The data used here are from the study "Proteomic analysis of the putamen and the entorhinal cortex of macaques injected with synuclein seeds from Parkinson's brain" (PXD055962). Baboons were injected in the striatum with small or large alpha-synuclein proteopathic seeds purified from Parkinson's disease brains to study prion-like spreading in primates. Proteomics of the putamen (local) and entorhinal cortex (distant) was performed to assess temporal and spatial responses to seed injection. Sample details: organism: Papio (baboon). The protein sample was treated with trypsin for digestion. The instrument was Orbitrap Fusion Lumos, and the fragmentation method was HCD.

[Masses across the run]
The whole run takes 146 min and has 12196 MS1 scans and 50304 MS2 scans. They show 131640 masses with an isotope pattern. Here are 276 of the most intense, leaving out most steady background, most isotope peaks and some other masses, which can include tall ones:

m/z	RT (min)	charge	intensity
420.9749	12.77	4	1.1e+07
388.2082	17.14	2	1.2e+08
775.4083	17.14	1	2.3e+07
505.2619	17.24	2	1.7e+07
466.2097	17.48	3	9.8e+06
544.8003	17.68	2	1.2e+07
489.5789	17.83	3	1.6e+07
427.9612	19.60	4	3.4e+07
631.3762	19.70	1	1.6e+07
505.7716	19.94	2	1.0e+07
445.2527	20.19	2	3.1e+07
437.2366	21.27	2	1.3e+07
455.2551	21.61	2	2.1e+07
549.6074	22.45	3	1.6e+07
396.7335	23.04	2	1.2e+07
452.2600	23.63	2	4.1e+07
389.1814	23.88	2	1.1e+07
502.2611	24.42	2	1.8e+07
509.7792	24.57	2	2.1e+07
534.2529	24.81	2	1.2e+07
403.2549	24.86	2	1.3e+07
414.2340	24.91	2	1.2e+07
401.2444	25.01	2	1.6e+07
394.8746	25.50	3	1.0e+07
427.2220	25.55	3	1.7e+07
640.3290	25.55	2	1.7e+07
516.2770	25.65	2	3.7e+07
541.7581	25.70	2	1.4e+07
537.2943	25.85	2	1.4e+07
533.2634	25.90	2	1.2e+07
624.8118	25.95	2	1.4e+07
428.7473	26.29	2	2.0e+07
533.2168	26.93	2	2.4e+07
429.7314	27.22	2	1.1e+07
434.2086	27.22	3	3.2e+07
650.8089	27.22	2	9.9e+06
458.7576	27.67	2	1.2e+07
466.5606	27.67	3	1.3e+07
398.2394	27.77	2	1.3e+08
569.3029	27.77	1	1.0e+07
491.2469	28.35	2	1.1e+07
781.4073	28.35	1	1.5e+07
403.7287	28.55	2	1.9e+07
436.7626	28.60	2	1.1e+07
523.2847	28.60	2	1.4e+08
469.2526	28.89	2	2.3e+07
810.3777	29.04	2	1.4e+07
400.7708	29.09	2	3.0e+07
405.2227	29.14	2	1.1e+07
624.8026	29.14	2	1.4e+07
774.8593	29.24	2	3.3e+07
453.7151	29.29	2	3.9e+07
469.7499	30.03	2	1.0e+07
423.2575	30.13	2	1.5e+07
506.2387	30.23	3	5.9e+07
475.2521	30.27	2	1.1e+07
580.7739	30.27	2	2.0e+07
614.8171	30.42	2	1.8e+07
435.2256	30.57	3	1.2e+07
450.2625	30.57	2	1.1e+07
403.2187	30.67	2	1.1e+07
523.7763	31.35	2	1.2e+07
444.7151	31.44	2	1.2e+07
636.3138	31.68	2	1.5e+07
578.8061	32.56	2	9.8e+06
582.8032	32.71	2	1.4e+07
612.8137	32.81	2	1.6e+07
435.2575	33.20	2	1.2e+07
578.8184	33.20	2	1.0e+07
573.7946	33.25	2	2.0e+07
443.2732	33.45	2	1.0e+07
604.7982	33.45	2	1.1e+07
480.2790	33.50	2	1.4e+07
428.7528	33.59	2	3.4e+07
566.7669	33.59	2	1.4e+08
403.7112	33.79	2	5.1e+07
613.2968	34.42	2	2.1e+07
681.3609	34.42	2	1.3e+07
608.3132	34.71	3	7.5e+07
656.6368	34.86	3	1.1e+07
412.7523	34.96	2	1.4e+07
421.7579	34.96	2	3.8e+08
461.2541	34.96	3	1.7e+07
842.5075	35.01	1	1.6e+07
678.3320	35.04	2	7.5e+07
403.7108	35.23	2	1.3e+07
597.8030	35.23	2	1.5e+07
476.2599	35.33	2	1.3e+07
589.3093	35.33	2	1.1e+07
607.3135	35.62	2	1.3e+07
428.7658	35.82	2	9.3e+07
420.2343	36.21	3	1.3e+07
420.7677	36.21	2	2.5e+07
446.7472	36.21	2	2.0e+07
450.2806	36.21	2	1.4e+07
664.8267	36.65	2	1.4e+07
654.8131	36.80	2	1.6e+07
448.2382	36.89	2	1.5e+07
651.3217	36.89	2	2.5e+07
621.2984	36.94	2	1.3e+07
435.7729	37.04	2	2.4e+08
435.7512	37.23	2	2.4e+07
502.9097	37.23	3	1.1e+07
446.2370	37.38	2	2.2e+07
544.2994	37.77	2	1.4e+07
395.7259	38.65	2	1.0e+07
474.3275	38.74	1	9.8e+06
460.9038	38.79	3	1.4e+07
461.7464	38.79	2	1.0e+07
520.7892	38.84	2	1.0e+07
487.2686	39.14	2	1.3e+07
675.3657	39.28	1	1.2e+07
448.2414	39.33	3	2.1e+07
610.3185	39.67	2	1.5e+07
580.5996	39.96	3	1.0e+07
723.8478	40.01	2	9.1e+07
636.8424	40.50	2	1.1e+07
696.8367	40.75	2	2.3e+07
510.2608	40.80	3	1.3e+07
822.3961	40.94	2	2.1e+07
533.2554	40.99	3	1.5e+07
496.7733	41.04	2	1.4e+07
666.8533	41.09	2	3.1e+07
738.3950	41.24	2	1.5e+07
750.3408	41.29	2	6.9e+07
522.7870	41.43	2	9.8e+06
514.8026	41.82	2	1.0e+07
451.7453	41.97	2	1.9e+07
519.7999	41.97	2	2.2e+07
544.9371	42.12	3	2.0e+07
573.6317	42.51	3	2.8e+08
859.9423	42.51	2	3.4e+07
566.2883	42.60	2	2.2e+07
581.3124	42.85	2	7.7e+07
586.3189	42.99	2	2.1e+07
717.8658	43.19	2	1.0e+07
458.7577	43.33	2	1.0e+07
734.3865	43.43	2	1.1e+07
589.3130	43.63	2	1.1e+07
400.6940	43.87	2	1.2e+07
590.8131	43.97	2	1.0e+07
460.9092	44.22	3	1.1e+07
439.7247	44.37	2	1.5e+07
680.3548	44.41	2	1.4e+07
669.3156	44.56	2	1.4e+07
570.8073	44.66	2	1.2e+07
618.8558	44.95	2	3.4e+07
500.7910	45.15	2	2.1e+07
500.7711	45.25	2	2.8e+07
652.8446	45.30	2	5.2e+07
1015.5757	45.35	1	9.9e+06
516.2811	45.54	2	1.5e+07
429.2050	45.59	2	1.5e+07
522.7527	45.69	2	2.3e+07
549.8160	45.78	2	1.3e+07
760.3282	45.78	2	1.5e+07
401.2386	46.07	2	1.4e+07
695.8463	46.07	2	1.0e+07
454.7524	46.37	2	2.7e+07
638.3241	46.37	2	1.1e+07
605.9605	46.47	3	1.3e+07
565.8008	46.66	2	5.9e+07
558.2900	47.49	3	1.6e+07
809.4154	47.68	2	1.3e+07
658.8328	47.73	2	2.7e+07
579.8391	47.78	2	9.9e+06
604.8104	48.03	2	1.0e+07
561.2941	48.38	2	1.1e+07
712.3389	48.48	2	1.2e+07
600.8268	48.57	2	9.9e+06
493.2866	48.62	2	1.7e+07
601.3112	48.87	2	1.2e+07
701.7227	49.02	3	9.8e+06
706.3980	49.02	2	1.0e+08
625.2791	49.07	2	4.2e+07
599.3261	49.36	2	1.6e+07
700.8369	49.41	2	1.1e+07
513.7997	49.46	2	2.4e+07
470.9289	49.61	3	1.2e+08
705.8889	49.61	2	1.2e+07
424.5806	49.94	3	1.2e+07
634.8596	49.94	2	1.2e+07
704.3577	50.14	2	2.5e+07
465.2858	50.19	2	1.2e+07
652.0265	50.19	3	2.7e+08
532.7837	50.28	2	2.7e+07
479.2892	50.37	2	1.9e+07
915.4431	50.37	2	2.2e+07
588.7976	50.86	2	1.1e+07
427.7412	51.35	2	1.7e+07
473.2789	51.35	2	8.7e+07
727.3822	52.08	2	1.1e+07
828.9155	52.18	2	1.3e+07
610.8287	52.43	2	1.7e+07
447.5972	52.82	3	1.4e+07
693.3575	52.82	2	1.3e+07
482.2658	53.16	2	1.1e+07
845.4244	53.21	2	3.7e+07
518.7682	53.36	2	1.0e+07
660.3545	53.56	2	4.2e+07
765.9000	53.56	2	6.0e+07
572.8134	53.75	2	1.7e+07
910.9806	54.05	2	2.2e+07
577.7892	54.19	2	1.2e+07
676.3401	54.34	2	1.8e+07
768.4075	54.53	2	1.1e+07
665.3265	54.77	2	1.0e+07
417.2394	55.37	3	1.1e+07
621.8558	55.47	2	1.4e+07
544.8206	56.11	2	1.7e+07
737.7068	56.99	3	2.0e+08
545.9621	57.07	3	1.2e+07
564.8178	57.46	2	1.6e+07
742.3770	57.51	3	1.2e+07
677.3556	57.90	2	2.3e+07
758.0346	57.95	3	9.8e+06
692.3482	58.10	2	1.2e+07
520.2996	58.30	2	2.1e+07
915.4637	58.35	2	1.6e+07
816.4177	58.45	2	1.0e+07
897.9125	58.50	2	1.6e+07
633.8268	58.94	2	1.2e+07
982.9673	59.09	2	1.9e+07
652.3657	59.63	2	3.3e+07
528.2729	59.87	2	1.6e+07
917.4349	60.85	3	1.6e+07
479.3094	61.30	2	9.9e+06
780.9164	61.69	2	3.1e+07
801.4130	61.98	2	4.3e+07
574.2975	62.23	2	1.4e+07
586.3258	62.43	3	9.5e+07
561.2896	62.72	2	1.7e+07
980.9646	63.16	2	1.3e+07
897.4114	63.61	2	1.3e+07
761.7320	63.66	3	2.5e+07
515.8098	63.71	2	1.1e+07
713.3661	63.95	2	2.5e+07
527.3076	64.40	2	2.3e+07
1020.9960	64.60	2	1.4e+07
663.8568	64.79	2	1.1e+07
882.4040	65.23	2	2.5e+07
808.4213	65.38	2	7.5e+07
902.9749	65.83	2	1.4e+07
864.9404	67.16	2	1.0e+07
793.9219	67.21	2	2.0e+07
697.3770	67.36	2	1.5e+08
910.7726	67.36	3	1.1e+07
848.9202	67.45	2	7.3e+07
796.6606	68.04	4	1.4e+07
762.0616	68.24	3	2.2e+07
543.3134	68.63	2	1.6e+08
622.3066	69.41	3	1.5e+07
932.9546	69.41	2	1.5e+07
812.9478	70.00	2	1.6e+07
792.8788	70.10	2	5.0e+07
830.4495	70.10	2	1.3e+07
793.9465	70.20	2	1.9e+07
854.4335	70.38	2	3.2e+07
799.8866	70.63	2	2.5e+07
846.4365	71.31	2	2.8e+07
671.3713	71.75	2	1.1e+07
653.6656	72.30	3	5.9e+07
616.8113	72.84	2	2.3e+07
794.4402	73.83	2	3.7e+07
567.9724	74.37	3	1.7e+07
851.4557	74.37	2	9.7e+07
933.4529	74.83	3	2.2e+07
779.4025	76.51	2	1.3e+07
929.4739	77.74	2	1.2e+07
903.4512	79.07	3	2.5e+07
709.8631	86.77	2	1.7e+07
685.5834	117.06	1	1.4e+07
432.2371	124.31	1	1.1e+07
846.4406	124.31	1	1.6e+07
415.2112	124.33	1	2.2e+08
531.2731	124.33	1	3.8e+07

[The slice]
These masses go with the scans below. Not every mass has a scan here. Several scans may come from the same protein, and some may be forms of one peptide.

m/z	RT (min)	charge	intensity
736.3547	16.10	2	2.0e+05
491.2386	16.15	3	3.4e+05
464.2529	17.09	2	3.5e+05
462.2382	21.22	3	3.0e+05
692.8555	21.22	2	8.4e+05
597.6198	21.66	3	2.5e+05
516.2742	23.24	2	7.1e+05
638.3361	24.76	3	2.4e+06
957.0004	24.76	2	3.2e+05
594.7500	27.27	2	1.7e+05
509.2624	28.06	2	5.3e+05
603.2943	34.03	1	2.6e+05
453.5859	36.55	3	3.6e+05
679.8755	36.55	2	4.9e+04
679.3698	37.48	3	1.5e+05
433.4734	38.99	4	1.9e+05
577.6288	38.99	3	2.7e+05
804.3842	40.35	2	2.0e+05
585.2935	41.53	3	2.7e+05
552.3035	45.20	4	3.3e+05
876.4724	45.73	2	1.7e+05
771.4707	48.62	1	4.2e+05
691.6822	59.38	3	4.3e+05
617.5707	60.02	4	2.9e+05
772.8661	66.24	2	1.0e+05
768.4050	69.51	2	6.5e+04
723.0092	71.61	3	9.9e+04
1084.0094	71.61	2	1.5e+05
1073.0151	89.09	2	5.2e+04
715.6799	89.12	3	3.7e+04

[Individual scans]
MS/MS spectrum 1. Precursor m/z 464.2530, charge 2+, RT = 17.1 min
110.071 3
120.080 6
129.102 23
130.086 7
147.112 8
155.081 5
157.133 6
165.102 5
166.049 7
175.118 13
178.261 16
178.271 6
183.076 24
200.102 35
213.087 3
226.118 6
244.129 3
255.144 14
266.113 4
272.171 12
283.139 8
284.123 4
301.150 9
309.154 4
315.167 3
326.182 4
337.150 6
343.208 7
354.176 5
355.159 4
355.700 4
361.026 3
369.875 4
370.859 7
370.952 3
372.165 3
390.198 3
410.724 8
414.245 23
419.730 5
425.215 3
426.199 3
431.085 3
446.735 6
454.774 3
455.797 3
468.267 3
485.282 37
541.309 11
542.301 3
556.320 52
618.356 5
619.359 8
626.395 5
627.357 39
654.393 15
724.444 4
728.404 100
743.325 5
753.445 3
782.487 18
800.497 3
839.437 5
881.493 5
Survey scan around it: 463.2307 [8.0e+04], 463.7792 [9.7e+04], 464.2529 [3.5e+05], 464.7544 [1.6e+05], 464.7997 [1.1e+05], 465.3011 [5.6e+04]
Identified fragments: 129.102 -> a2; 175.118 -> y1; 226.118 -> int VGS-H2O; 244.129 -> int VGS; 255.144 -> y2-NH3; 272.171 -> y2; 283.139 -> b4-H2O; 301.150 -> b4; 315.167 -> int VGSA; 326.182 -> y3-NH3; 343.208 -> y3; 354.176 -> b5-H2O; 414.245 -> y4; 425.215 -> b6-H2O; 485.282 -> y5; 556.320 -> y6; 627.357 -> y7
Top candidate: GVGSAAAAAPR
Probability: 99%
Close rivals: none found
Protein: Dishevelled binding antagonist of beta catenin 1 (DACT1, A0A8I5QZ70, Papio anubis)

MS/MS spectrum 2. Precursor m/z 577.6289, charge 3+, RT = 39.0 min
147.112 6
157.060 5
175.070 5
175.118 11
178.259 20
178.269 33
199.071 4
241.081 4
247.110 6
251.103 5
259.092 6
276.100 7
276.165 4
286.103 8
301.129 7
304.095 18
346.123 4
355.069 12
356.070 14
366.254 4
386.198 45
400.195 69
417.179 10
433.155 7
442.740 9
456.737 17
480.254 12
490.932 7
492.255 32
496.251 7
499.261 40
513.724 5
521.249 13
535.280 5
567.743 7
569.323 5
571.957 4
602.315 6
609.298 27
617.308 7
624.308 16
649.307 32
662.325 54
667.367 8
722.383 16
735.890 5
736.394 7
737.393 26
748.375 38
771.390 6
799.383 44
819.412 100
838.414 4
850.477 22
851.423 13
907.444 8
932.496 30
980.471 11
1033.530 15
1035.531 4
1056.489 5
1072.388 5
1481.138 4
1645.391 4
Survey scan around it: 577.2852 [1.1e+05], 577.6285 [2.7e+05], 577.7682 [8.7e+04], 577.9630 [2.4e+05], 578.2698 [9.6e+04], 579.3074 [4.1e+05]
Identified fragments: 175.118 -> y1; 276.165 -> y2; 301.129 -> int YH; 400.195 -> b6²⁺; 456.737 -> b7²⁺; 492.255 -> b8²⁺; 499.261 -> b4; 521.249 -> y4; 535.280 -> y9²⁺; 571.957 -> precursor-NH3³⁺; 649.307 -> y5; 662.325 -> b5; 748.375 -> y6; 771.390 -> a6; 799.383 -> b6; 819.412 -> y7; 932.496 -> y8
Top candidate: NRLDYHIAVQNMTR
Probability: 99%
Close rivals: none found
Protein: ATP synthase subunit b (ATP5PB, A0A096N2L0, Papio anubis)
Apparently also in the isolation window: SSEEIESAFR/2 at m/z 577.77, with 175.070 -> b2; 433.155 -> b4; 480.254 -> y4; 609.298 -> y5; 722.383 -> y6; 851.423 -> y7; 980.471 -> y8

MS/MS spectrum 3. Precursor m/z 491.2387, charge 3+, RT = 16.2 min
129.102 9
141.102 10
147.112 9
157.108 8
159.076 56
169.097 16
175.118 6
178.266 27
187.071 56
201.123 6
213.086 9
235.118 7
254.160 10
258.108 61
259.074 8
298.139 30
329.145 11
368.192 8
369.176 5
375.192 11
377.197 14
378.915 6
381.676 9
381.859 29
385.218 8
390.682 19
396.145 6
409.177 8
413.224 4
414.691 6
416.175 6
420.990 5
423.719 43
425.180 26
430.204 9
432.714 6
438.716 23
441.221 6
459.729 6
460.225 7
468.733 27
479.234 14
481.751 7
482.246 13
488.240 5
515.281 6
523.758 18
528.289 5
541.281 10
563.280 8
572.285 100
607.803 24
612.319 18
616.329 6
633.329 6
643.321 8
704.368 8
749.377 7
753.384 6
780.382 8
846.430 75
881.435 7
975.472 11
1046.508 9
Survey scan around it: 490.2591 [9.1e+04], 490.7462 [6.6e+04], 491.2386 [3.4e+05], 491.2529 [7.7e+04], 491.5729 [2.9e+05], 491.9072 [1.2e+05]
Identified fragments: 141.102 -> int AP-CO; 157.108 -> y1-H2O; 159.076 -> a2; 169.097 -> int AP; 175.118 -> y1; 187.071 -> b2; 235.118 -> int PH; 258.108 -> b3; 298.139 -> int PAE; 329.145 -> b4; 369.176 -> int APAE; 375.192 -> y6²⁺; 413.224 -> y3; 423.719 -> y7²⁺; 488.240 -> y8²⁺; 523.758 -> y9²⁺; 541.281 -> y4; 563.280 -> y10-H2O²⁺; 572.285 -> y10²⁺; 607.803 -> y11²⁺; 612.319 -> y5; 643.321 -> y12²⁺; 749.377 -> y6; 846.430 -> y7; 975.472 -> y8; 1046.508 -> y9
Top candidate: DAAAPAEPHAQHTR
Probability: 99%
Close rivals: none found
Protein: Wolframin (WFS1, A0A8I5NSY6, Papio anubis)

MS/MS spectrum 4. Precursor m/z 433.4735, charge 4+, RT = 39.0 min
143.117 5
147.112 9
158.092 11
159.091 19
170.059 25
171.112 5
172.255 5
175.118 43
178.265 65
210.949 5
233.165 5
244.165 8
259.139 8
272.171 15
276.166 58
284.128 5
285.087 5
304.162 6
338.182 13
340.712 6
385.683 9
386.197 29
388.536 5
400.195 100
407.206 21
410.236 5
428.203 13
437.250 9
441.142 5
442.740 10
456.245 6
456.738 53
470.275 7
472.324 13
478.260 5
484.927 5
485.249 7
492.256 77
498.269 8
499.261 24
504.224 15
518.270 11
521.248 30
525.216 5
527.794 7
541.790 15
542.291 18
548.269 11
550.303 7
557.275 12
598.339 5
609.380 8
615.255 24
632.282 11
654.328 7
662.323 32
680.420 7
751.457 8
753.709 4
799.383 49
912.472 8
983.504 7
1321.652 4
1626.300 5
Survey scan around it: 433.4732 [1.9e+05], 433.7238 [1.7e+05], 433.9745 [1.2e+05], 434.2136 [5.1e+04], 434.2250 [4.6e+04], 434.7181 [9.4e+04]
The same neutral mass as scan 2, in a different charge state and at about the same time. Recurring here: that scan's b5, b6, b6²⁺, b7²⁺, b8²⁺, y1, y2 and y4.
Identified fragments: 143.117 -> int AV-CO; 158.092 -> y1-NH3; 171.112 -> int AV; 175.118 -> y1; 259.139 -> y2-NH3; 276.166 -> y2; 400.195 -> b6²⁺; 407.206 -> y3; 456.738 -> b7²⁺; 485.249 -> int YHIA; 492.256 -> b8²⁺; 499.261 -> b4; 504.224 -> y4-NH3; 521.248 -> y4; 541.790 -> b9²⁺; 542.291 -> b9²⁺+i; 632.282 -> y5-NH3; 654.328 -> b11-NH3²⁺; 662.323 -> b5; 799.383 -> b6; 912.472 -> b7; 983.504 -> b8
Top candidate: NRLDYHIAVQNMTR
Probability: 99%
Close rivals: none found
Protein: ATP synthase subunit b (ATP5PB, A0A096N2L0, Papio anubis)

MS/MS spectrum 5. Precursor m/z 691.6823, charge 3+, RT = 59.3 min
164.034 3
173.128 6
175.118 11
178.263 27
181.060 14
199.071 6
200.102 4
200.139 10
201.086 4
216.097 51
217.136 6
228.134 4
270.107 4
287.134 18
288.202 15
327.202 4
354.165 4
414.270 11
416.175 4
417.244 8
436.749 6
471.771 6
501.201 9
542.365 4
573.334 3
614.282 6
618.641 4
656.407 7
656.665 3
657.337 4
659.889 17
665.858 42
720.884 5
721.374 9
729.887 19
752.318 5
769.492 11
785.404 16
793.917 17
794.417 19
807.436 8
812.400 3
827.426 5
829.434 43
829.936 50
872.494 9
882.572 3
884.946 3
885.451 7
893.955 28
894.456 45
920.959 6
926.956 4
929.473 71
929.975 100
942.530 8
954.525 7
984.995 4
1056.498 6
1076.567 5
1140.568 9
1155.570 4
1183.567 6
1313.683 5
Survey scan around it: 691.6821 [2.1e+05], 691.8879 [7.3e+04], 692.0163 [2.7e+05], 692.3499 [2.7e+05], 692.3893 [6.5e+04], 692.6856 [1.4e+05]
Identified fragments: 175.118 -> y1; 199.071 -> b2-NH3; 200.102 -> int QA; 201.086 -> int AE; 216.097 -> b2; 270.107 -> b3-NH3; 287.134 -> b3; 288.202 -> y2; 416.175 -> b4; 417.244 -> y3; 436.749 -> y7²⁺; 657.337 -> y11-NH3²⁺; 665.858 -> y11²⁺; 720.884 -> y12-H2O²⁺; 721.374 -> y12-NH3²⁺; 729.887 -> y12²⁺; 785.404 -> y13-NH3²⁺; 793.917 -> y13²⁺; 794.417 -> y13²⁺+i; 829.434 -> y14²⁺; 829.936 -> y14²⁺+i; 872.494 -> y7; 884.946 -> y15-H2O²⁺; 893.955 -> y15²⁺; 894.456 -> y15²⁺+i; 920.959 -> y16-NH3²⁺; 929.473 -> y16²⁺; 929.975 -> y16²⁺+i; 984.995 -> y17-NH3²⁺; 1313.683 -> y11-NH3
Top candidate: SQAEAQQPVFDALRDELR
Probability: 99%
Close rivals: none found
Protein: Plectin (PLEC, A0A8I5N612, Papio anubis)

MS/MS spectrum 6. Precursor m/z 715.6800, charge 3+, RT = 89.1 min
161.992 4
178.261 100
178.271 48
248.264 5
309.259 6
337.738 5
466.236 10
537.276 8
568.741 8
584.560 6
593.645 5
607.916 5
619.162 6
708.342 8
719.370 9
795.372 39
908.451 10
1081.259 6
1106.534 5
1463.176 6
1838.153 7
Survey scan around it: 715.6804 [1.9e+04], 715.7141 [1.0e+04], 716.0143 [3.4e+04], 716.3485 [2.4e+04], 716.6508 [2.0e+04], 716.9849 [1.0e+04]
Identified fragments: 466.236 -> y4; 537.276 -> y5; 708.342 -> y7; 795.372 -> y8; 908.451 -> y9; 1106.534 -> b11
Top candidate: AGTLSITEFADMLSGNASGFR
Probability: 90%
Close rivals: none found
Protein: Plectin (PLEC, A0A8I5N612, Papio anubis)

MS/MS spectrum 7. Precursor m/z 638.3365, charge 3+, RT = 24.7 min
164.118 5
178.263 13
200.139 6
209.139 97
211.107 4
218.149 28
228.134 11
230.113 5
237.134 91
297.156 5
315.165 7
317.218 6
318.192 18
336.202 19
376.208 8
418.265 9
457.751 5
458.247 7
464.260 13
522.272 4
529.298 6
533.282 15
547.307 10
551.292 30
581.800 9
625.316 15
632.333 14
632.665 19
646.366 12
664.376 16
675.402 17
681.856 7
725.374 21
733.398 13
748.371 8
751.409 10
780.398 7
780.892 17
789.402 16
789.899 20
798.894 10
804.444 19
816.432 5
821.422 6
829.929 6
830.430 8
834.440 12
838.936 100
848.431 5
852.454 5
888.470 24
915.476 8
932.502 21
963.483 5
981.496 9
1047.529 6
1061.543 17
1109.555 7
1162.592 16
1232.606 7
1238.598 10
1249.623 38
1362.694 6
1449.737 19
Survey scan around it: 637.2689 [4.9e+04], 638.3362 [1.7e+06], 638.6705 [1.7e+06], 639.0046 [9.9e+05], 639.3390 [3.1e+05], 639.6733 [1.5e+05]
Identified fragments: 200.139 -> y2-H2O; 209.139 -> a2; 218.149 -> y2; 228.134 -> int VQ; 237.134 -> b2; 297.156 -> int VQS-H2O; 315.165 -> int VQS; 317.218 -> y3; 318.192 -> b3-H2O; 336.202 -> b3; 376.208 -> b7²⁺; 418.265 -> y4; 457.751 -> y8-H2O²⁺; 464.260 -> b4; 522.272 -> y9-H2O²⁺; 529.298 -> y5-H2O; 533.282 -> b5-H2O; 547.307 -> y5; 551.292 -> b5; 581.800 -> y10²⁺; 625.316 -> y11²⁺; 632.333 -> precursor-H2O³⁺; 632.665 -> precursor-NH3³⁺; 646.366 -> b6-H2O; 664.376 -> b6; 675.402 -> y6; 681.856 -> y12²⁺; 725.374 -> y13²⁺; 733.398 -> b7-H2O; 748.371 -> b13²⁺; 751.409 -> b7; 780.398 -> y14-H2O²⁺; 780.892 -> y14-NH3²⁺; 789.402 -> y14²⁺; 789.899 -> y14²⁺+i; 798.894 -> b14²⁺; 804.444 -> y7; 829.929 -> y15-H2O²⁺; 830.430 -> y15-NH3²⁺; 834.440 -> b8-H2O; 838.936 -> y15²⁺; 848.431 -> b15²⁺; 852.454 -> b8; 888.470 -> y16²⁺; 915.476 -> y8-NH3; 932.502 -> y8; 963.483 -> b9-H2O; 981.496 -> b9; 1061.543 -> y9; 1109.555 -> b10; 1162.592 -> y10; 1232.606 -> y11-NH3; 1238.598 -> b11; 1249.623 -> y11; 1449.737 -> y13
Top candidate: HVVQSISTEQEKETVAK
Probability: 99%
Close rivals: none found
Protein: ATP synthase subunit b (ATP5PB, A0A096N2L0, Papio anubis)

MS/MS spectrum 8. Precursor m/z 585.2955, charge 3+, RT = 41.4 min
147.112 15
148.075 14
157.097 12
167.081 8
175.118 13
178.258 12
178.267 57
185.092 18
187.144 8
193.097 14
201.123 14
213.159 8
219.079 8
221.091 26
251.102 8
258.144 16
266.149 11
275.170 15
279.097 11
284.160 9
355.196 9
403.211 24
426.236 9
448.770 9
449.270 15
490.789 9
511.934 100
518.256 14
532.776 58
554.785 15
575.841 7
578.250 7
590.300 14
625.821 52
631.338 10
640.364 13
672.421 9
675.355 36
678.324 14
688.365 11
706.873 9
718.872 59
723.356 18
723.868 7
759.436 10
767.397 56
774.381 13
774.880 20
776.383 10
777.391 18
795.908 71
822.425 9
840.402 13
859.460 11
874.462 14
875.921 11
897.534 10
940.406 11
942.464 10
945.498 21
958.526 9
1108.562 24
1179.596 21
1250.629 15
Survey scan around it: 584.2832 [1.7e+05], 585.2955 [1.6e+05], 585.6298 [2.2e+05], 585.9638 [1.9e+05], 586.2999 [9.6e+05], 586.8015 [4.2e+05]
Identified fragments: 147.112 -> y1; 157.097 -> int PS-CO; 167.081 -> int PS-H2O; 185.092 -> int PS; 193.097 -> a2; 221.091 -> b2; 258.144 -> y2-NH3; 266.149 -> int PSV-H2O; 275.170 -> y2; 284.160 -> int PSV; 355.196 -> int PSVA; 426.236 -> int PSVAA; 511.934 -> y14³⁺; 518.256 -> y4; 554.785 -> y9²⁺; 590.300 -> y10²⁺; 625.821 -> y11²⁺; 631.338 -> y5; 675.355 -> y12²⁺; 718.872 -> y13²⁺; 759.436 -> y6; 767.397 -> y14²⁺; 795.908 -> y15²⁺; 874.462 -> y7; 945.498 -> y8; 1108.562 -> y9; 1179.596 -> y10; 1250.629 -> y11
Top candidate: YGPSVAAYADKINEQK
Probability: 99%
Close rivals: none found
Protein: ATP synthase subunit b (ATP5PB, A0A096N2L0, Papio anubis)

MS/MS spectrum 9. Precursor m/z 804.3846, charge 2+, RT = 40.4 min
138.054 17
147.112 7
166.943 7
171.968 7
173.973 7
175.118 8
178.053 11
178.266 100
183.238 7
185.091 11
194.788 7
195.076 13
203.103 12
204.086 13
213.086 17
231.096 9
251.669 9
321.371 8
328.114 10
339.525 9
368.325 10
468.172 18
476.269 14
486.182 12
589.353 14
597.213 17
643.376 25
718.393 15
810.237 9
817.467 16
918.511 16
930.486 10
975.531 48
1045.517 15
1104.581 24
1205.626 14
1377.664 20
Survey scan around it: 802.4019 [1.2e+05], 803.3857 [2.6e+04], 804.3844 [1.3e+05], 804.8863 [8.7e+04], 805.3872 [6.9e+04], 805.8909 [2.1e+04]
Identified fragments: 147.112 -> y1; 203.103 -> a2; 213.086 -> b2-H2O; 231.096 -> b2; 328.114 -> b3-H2O; 476.269 -> y4; 486.182 -> b5-H2O; 589.353 -> y5; 718.393 -> y6; 817.467 -> y7; 918.511 -> y8; 975.531 -> y9; 1104.581 -> y10; 1205.626 -> y11; 1377.664 -> y13
Top candidate: ETDGTEGTVEIETVK
Probability: 99%
Close rivals: none found
Protein: Protein phosphatase 1E (PPM1E, A0A2I3NES8, Papio anubis)

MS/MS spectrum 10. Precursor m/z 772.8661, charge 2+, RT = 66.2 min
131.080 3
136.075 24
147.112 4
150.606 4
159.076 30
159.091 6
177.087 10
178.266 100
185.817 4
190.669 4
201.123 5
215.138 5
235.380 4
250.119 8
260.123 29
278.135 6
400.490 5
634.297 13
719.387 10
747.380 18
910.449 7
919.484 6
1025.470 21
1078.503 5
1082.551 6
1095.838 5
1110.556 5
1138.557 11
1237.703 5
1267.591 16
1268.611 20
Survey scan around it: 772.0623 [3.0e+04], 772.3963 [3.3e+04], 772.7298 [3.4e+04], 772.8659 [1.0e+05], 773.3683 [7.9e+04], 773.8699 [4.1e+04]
Identified fragments: 136.075 -> Imm-Y; 159.076 -> y2-H2O; 177.087 -> y2; 260.123 -> y3-H2O; 278.135 -> y3; 634.297 -> b5; 719.387 -> a6; 747.380 -> b6; 910.449 -> b7; 1025.470 -> b8; 1110.556 -> a9; 1138.557 -> b9; 1267.591 -> b10
Top candidate: YGYIHLYDLETGT
Probability: 99%
Close rivals: none found
Protein: Clathrin heavy chain (CLTC, A0A096P4W8, Papio anubis)

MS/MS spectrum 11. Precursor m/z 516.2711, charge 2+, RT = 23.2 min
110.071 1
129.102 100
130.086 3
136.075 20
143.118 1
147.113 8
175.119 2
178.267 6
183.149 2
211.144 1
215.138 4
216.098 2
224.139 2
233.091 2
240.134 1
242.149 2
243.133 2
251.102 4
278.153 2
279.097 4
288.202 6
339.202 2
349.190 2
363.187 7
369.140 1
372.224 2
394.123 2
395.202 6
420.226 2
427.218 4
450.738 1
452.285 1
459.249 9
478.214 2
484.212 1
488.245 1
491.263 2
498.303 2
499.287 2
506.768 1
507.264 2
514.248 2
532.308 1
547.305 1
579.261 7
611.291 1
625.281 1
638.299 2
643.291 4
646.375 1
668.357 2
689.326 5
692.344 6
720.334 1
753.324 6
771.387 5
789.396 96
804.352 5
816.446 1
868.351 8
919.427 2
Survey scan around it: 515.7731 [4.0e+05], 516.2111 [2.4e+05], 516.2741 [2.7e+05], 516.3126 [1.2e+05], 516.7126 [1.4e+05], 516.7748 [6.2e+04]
Identified fragments: 129.102 -> y1-H2O; 130.086 -> y1-NH3; 147.113 -> y1; 215.138 -> a2; 243.133 -> b2; 498.303 -> int LQKQ; 499.287 -> b4; 507.264 -> precursor-H2O²⁺
Top candidate: ELQKQEEK
Probability: 90%
Close rivals: none found
Protein: Golgin subfamily A conserved domain-containing protein (A0A096N6X6, Papio anubis)

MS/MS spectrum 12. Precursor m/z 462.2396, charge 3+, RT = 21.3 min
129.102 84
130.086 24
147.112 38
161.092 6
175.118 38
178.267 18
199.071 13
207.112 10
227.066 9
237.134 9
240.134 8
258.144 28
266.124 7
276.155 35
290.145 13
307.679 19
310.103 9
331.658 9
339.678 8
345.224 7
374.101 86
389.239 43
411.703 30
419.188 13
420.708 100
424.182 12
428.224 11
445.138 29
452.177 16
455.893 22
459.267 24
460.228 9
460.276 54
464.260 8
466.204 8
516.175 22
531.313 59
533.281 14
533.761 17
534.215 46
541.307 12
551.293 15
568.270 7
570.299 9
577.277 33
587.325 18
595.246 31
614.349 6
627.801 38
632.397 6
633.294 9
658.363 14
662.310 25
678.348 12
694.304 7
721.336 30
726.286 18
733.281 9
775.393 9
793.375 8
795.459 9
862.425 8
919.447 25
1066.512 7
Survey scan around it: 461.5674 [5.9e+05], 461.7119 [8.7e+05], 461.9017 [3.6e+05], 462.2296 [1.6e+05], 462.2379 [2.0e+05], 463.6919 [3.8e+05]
Relative to scan 7, this peptide measures about 528.29 Da lighter. Shared peaks include that scan's b2, b4 and b5. Shifted by that mass: scan 7's y6 to 147.112 (y1 here), y7 to 276.155 (y2 here), y11 to 721.336 (y6 here).
Identified fragments: 129.102 -> y1-H2O; 130.086 -> y1-NH3; 147.112 -> y1; 237.134 -> b2; 258.144 -> y2-H2O; 276.155 -> y2; 464.260 -> b4; 533.281 -> b5-H2O; 551.293 -> b5; 721.336 -> y6
Top candidate: HVVQSISTEQEK
Probability: 90%
Close rivals: none found
Protein: ATP synthase subunit b (ATP5PB, A0A096N2L0, Papio anubis)
Apparently also in the isolation window: KTSFGSLKDEDR/3 at m/z 461.57, with 175.118 -> y1; 290.145 -> y2; 419.188 -> y3; 534.215 -> y4; 662.310 -> y5; 775.393 -> y6; 862.425 -> y7; 919.447 -> y8; 1066.512 -> y9

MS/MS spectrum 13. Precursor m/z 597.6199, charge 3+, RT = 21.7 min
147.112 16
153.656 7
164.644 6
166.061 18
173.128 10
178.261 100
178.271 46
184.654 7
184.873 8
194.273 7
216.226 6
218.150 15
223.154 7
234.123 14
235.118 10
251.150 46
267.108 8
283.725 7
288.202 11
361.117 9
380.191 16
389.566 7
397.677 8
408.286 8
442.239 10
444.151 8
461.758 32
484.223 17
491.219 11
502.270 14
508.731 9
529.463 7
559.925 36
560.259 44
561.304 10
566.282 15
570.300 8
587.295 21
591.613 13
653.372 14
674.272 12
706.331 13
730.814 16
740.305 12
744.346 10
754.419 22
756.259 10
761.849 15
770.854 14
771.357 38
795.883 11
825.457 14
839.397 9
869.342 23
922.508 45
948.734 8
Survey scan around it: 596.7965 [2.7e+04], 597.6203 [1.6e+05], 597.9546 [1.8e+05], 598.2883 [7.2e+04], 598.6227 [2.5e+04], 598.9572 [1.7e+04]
Identified fragments: 147.112 -> y1; 218.150 -> y2; 223.154 -> a2; 251.150 -> b2; 361.117 -> int GC(cam)E(me); 380.191 -> b3; 461.758 -> y9²⁺; 559.925 -> y15³⁺; 560.259 -> y15³⁺+i; 591.613 -> precursor-H2O³⁺; 653.372 -> y6; 706.331 -> y13²⁺; 730.814 -> b13²⁺; 740.305 -> b6; 754.419 -> y7; 761.849 -> y14-H2O²⁺; 770.854 -> y14²⁺; 825.457 -> y8; 869.342 -> b7; 922.508 -> y9
Top candidate: IHEGC(cam)E(me)EPATHNALAK
Probability: 80%
Close rivals: IHEGC(cam)EE(me)PATHNALAK, 10%
Too few site-determining ions to place the modification firmly.
Protein: Clathrin heavy chain (CLTC, A0A096P4W8, Papio anubis)

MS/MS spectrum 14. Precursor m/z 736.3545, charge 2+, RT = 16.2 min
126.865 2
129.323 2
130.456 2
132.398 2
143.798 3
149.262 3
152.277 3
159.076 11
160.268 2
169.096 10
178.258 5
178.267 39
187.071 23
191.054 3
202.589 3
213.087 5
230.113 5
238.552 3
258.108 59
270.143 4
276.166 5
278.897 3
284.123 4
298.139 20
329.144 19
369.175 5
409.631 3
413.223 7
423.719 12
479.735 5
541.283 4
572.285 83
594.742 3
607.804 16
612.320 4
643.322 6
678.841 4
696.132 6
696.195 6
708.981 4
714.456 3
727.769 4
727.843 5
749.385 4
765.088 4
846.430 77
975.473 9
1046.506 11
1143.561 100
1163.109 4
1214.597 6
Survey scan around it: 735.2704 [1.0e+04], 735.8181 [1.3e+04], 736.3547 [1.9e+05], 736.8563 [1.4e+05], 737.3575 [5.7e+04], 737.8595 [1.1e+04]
The same neutral mass as scan 3, at another charge and at about the same time. Recurring here: that scan's y6, y7, y7²⁺, y8, y9, y10²⁺, y11²⁺ and y12²⁺.
Identified fragments: 159.076 -> a2; 169.096 -> int AP; 187.071 -> b2; 230.113 -> a3; 258.108 -> b3; 276.166 -> y2; 298.139 -> int PAE; 329.144 -> b4; 369.175 -> int APAE; 413.223 -> y3; 423.719 -> y7²⁺; 541.283 -> y4; 572.285 -> y10²⁺; 607.804 -> y11²⁺; 612.320 -> y5; 643.322 -> y12²⁺; 678.841 -> y13²⁺; 727.843 -> precursor-NH3²⁺; 749.385 -> y6; 846.430 -> y7; 975.473 -> y8; 1046.506 -> y9; 1143.561 -> y10; 1214.597 -> y11
Top candidate: DAAAPAEPHAQHTR
Probability: 99%
Close rivals: none found
Protein: Wolframin (WFS1, A0A8I5NSY6, Papio anubis)

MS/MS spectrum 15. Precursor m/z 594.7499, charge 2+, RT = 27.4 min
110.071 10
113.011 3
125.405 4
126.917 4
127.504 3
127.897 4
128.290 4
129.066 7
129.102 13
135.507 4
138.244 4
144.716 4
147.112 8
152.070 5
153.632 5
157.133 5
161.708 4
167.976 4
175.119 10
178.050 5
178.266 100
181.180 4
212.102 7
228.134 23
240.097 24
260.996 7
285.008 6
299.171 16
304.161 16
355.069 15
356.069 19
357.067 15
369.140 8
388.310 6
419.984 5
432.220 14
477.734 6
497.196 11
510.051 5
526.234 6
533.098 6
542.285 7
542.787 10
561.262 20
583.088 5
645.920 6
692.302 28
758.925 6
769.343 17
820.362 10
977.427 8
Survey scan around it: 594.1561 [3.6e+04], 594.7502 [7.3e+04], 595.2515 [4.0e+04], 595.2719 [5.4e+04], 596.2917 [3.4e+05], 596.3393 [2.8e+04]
Identified fragments: 175.119 -> y1; 212.102 -> a2; 240.097 -> b2; 304.161 -> y2; 369.140 -> b3; 432.220 -> y3; 497.196 -> b4; 561.262 -> y4; 692.302 -> y5; 820.362 -> y6
Top candidate: (pyro)-QQEQMEQER
Probability: 99%
Close rivals: none found
Protein: Plectin (PLEC, A0A8I5N612, Papio anubis)

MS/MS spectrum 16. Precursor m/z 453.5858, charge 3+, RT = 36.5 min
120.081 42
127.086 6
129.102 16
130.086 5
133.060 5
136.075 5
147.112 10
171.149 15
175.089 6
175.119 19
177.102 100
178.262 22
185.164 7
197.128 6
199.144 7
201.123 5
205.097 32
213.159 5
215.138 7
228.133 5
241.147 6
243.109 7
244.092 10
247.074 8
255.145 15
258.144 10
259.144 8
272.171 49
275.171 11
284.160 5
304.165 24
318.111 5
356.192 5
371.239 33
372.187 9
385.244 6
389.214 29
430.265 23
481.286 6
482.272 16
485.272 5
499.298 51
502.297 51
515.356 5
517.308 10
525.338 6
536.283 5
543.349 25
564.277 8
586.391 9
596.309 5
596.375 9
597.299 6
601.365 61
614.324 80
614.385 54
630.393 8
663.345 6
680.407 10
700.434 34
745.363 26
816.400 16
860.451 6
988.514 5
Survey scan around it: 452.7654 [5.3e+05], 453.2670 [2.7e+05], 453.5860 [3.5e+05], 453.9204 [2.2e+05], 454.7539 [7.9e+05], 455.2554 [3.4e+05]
Identified fragments: 175.119 -> y1; 185.164 -> int VL-CO; 197.128 -> int VP; 201.123 -> int TV; 213.159 -> int VL; 228.133 -> int QV; 244.092 -> int DQ; 247.074 -> int MD; 255.145 -> y2-NH3; 272.171 -> y2; 318.111 -> int AMD; 371.239 -> y3; 385.244 -> int TVLA; 430.265 -> b4; 481.286 -> y4-H2O; 482.272 -> y4-NH3; 499.298 -> y4; 515.356 -> a5; 525.338 -> b5-H2O; 543.349 -> b5; 586.391 -> a6; 596.309 -> y5-H2O; 596.375 -> b6-H2O; 597.299 -> y5-NH3; 614.324 -> y5; 614.385 -> b6; 745.363 -> y6; 816.400 -> y7; 860.451 -> b8; 988.514 -> b9
Top candidate: KTTVLAMDQVPR
Probability: 99%
Close rivals: none found
Protein: NAD(P) transhydrogenase, mitochondrial (NNT, A0A096MVZ3, Papio anubis)
Apparently also in the isolation window: GFVVINQK/2 at m/z 452.76, with 147.112 -> y1; 205.097 -> b2; 275.171 -> y2; 304.165 -> b3; 389.214 -> y3; 502.297 -> y4; 601.365 -> y5; 700.434 -> y6

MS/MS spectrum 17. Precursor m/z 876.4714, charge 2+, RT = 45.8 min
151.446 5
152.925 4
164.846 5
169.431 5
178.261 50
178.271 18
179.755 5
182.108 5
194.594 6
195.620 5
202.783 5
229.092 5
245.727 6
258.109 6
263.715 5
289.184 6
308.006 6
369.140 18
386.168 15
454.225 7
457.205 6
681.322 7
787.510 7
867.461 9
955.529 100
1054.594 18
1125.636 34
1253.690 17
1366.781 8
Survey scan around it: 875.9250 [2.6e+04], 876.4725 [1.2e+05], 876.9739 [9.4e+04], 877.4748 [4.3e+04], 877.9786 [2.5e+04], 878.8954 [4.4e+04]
Identified fragments: 258.109 -> b2; 369.140 -> b3-NH3; 386.168 -> b3; 681.322 -> b6-NH3; 867.461 -> precursor-H2O²⁺; 955.529 -> y9; 1054.594 -> y10; 1125.636 -> y11; 1253.690 -> y12; 1366.781 -> y13
Top candidate: QEQIQAVPLANSQAVR
Probability: 90%
Close rivals: none found
Protein: Plectin (PLEC, A0A8I5N612, Papio anubis)

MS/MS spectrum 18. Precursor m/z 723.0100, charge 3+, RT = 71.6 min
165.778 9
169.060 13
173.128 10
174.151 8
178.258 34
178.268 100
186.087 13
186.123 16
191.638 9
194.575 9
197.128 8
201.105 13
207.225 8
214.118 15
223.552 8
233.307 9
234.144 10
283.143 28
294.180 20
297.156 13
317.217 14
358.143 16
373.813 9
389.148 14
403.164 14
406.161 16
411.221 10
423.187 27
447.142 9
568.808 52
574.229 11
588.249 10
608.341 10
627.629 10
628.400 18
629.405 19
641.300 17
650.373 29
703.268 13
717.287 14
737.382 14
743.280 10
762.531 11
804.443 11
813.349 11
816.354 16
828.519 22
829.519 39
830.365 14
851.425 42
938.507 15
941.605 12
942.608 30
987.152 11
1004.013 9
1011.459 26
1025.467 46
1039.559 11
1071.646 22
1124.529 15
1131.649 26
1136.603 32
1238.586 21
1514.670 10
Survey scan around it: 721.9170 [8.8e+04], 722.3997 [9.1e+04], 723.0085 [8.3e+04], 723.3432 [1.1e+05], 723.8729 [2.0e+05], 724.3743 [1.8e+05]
Identified fragments: 169.060 -> b2-NH3; 186.087 -> b2; 294.180 -> y2; 574.229 -> b5; 608.341 -> y5; 703.268 -> b6; 737.382 -> y6; 816.354 -> b7; 851.425 -> y7; 1011.459 -> y8; 1238.586 -> y10
Top candidate: GQC(cam)DLELIQVC(cam)NENSLFK
Probability: 99%
Close rivals: none found
Protein: a variant or close relative of Clathrin heavy chain (CLTC, A0A096P4W8, Papio anubis)

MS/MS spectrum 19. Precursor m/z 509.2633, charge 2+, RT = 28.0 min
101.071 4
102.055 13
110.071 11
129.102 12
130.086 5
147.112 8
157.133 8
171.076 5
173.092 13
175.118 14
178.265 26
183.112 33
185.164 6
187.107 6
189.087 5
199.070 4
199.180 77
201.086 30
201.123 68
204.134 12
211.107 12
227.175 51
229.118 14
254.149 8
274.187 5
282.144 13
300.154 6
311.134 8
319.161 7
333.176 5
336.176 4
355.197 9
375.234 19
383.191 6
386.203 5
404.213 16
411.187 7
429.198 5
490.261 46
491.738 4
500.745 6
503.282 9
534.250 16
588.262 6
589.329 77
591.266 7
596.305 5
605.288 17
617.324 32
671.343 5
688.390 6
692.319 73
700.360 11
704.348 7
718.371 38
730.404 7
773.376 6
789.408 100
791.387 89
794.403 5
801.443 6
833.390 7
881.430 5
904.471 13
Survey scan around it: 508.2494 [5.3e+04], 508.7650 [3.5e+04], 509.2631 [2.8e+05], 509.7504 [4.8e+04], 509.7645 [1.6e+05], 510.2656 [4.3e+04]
Identified fragments: 102.055 -> a1; 175.118 -> y1; 201.123 -> a2; 211.107 -> b2-H2O; 229.118 -> b2; 274.187 -> y2; 282.144 -> b3-H2O; 300.154 -> b3; 375.234 -> y3; 386.203 -> y7-H2O²⁺; 411.187 -> b4-H2O; 429.198 -> b4; 490.261 -> y4; 500.745 -> precursor-NH3²⁺; 589.329 -> y5; 700.360 -> y6-H2O; 718.371 -> y6; 789.408 -> y7
Top candidate: EVAEVDTVR
Probability: 99%
Close rivals: none found
Protein: Plectin (PLEC, A0A8I5N612, Papio anubis)

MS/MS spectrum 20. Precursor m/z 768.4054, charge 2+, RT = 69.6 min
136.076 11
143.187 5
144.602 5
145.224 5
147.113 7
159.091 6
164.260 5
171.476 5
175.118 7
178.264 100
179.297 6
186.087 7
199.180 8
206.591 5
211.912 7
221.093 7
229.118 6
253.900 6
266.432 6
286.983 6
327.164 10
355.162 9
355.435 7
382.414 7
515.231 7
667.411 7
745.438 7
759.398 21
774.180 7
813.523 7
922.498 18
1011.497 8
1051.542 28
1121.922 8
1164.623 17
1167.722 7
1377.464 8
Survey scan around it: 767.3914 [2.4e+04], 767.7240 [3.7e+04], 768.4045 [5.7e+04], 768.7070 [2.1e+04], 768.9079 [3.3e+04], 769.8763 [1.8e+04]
Identified fragments: 175.118 -> y1; 186.087 -> b2; 355.162 -> b4-NH3; 759.398 -> precursor-H2O²⁺; 922.498 -> y8; 1051.542 -> y9; 1164.623 -> y10
Top candidate: QGSVIEFSTILEGR
Probability: 90%
Close rivals: none found
Protein: Wolframin (WFS1, A0A8I5NSY6, Papio anubis)

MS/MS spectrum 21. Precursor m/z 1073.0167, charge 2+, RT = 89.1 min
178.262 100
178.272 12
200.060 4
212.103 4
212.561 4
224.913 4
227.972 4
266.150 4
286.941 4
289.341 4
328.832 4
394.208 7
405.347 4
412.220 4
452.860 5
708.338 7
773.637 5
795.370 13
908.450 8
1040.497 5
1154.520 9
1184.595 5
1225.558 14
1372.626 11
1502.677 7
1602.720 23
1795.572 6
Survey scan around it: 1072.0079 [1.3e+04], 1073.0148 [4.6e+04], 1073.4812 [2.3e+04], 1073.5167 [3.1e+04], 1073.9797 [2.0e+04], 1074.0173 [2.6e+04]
The same neutral mass as scan 6, at another charge and at about the same time. Shared peaks include that scan's y7, y8 and y9.
Identified fragments: 212.103 -> b3-H2O; 412.220 -> b5-H2O; 708.338 -> y7; 795.370 -> y8; 908.450 -> y9; 1154.520 -> y11; 1225.558 -> y12; 1372.626 -> y13; 1602.720 -> y15
Top candidate: AGTLSITEFADMLSGNASGFR
Probability: 90%
Close rivals: none found
Protein: Plectin (PLEC, A0A8I5N612, Papio anubis)

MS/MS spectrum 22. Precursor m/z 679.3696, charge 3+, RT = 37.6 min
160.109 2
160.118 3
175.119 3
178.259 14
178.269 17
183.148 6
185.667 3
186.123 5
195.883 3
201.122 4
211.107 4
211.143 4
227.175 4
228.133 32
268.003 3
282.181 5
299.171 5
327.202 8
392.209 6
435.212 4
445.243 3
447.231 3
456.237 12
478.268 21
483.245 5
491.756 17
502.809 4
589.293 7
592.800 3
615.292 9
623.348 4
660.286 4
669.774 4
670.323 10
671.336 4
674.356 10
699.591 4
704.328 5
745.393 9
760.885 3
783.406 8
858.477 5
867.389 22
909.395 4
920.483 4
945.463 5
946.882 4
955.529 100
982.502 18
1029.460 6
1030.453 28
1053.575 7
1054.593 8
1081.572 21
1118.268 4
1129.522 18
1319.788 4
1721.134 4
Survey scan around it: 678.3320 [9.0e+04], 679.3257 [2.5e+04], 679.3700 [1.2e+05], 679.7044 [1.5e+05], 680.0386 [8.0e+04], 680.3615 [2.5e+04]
Relative to scan 17, this peptide measures about 284.16 Da heavier. Recurring here: that scan's y9 and y10. Shifted by that mass: that scan's b3 to 670.323 (b5 here).
Identified fragments: 175.119 -> y1; 183.148 -> int PL-CO; 211.143 -> int PL; 282.181 -> int PLA; 299.171 -> int QAV; 392.209 -> b6²⁺; 447.231 -> b7-H2O²⁺; 456.237 -> b7²⁺; 478.268 -> y9²⁺; 483.245 -> b8-NH3²⁺; 491.756 -> b8²⁺; 670.323 -> b5; 674.356 -> y6; 745.393 -> y7; 783.406 -> b6; 858.477 -> y8; 955.529 -> y9; 982.502 -> b8; 1053.575 -> a9; 1054.593 -> y10; 1081.572 -> b9
Top candidate: QRQEQIQAVPLANSQAVR
Probability: 99%
Close rivals: none found
Protein: Plectin (PLEC, A0A8I5N612, Papio anubis)

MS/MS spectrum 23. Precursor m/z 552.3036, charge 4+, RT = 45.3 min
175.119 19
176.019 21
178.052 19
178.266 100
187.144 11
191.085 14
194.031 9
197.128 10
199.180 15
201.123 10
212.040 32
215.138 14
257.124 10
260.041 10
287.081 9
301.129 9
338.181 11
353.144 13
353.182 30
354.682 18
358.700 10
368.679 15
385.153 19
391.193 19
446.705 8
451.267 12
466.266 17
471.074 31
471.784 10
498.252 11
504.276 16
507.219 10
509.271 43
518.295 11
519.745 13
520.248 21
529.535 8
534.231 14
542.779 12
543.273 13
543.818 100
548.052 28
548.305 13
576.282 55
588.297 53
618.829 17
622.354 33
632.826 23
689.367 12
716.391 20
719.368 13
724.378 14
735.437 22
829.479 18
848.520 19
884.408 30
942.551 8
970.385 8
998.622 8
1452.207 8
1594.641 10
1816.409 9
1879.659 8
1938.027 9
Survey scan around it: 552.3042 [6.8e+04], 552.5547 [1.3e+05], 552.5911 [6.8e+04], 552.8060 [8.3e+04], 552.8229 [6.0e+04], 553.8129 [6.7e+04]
Identified fragments: 301.129 -> b2; 358.700 -> y6²⁺; 368.679 -> b6²⁺; 446.705 -> b8-H2O²⁺; 471.784 -> y8²⁺; 548.052 -> precursor-NH3⁴⁺; 548.305 -> precursor-NH3⁴⁺+i; 576.282 -> b11²⁺; 588.297 -> y5; 632.826 -> b12²⁺; 689.367 -> b13²⁺; 716.391 -> y6; 829.479 -> y7; 942.551 -> y8
Top candidate: HYLQGHSSIAGLLLKPTNEK
Probability: 90%
Close rivals: none found
Protein: Plectin (PLEC, A0A8I5N612, Papio anubis)

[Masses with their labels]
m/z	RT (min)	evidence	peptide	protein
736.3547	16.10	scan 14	DAAAPAEPHAQHTR	WFS1
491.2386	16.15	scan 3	DAAAPAEPHAQHTR	WFS1
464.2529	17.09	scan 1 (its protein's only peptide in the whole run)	GVGSAAAAAPR	DACT1 (rests on one peptide)
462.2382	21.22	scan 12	HVVQSISTEQEK	ATP5PB
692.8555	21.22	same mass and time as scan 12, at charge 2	HVVQSISTEQEK	ATP5PB
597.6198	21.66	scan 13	IHEGC(cam)E(me)EPATHNALAK (site uncertain)	CLTC
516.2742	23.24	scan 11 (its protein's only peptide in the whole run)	ELQKQEEK	Golgin subfamily A conserved domain-containing protein (A0A096N6X6) (rests on one peptide)
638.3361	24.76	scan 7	HVVQSISTEQEKETVAK	ATP5PB
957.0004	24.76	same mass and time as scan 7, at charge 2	HVVQSISTEQEKETVAK	ATP5PB
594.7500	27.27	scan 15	(pyro)-QQEQMEQER	PLEC
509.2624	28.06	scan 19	EVAEVDTVR	PLEC
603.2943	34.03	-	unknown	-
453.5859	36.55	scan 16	KTTVLAMDQVPR	NNT
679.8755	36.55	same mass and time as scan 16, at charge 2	KTTVLAMDQVPR	NNT
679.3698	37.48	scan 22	QRQEQIQAVPLANSQAVR	PLEC
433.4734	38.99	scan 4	NRLDYHIAVQNMTR	ATP5PB
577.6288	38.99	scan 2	NRLDYHIAVQNMTR	ATP5PB
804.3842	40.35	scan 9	ETDGTEGTVEIETVK	PPM1E
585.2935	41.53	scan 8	YGPSVAAYADKINEQK	ATP5PB
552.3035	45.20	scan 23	HYLQGHSSIAGLLLKPTNEK	PLEC
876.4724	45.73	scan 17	QEQIQAVPLANSQAVR	PLEC
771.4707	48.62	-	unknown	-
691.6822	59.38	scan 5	SQAEAQQPVFDALRDELR	PLEC
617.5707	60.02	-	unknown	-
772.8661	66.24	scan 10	YGYIHLYDLETGT	CLTC
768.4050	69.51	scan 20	QGSVIEFSTILEGR	WFS1
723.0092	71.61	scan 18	GQC(cam)DLELIQVC(cam)NENSLFK	a variant or close relative of CLTC
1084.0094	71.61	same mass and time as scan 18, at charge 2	GQC(cam)DLELIQVC(cam)NENSLFK	a variant or close relative of CLTC
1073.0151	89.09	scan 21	AGTLSITEFADMLSGNASGFR	PLEC
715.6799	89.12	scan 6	AGTLSITEFADMLSGNASGFR	PLEC

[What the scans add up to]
- Scans 2, 4, 7, 8 and 12: 4 peptides of ATP synthase subunit b (ATP5PB, A0A096N2L0, Papio anubis). These scans cover residues 116-131, 195-208 and 222-238 of its 256 residues.
- Scans 3, 14 and 20: 2 peptides of Wolframin (WFS1, A0A8I5NSY6, Papio anubis). These scans cover residues 56-69 and 817-830 of its 888 residues.
- Scans 5, 6, 15, 17, 19, 21, 22 and 23: 7 peptides of Plectin (PLEC, A0A8I5N612, Papio anubis). These scans cover residues 1256-1273, 1347-1364, 2656-2664, 2809-2828, 3128-3136 and 4343-4363 of its 4666 residues.
- Scans 10, 13 and 18: 3 peptides of Clathrin heavy chain (CLTC, A0A096P4W8, Papio anubis) or of its close relatives.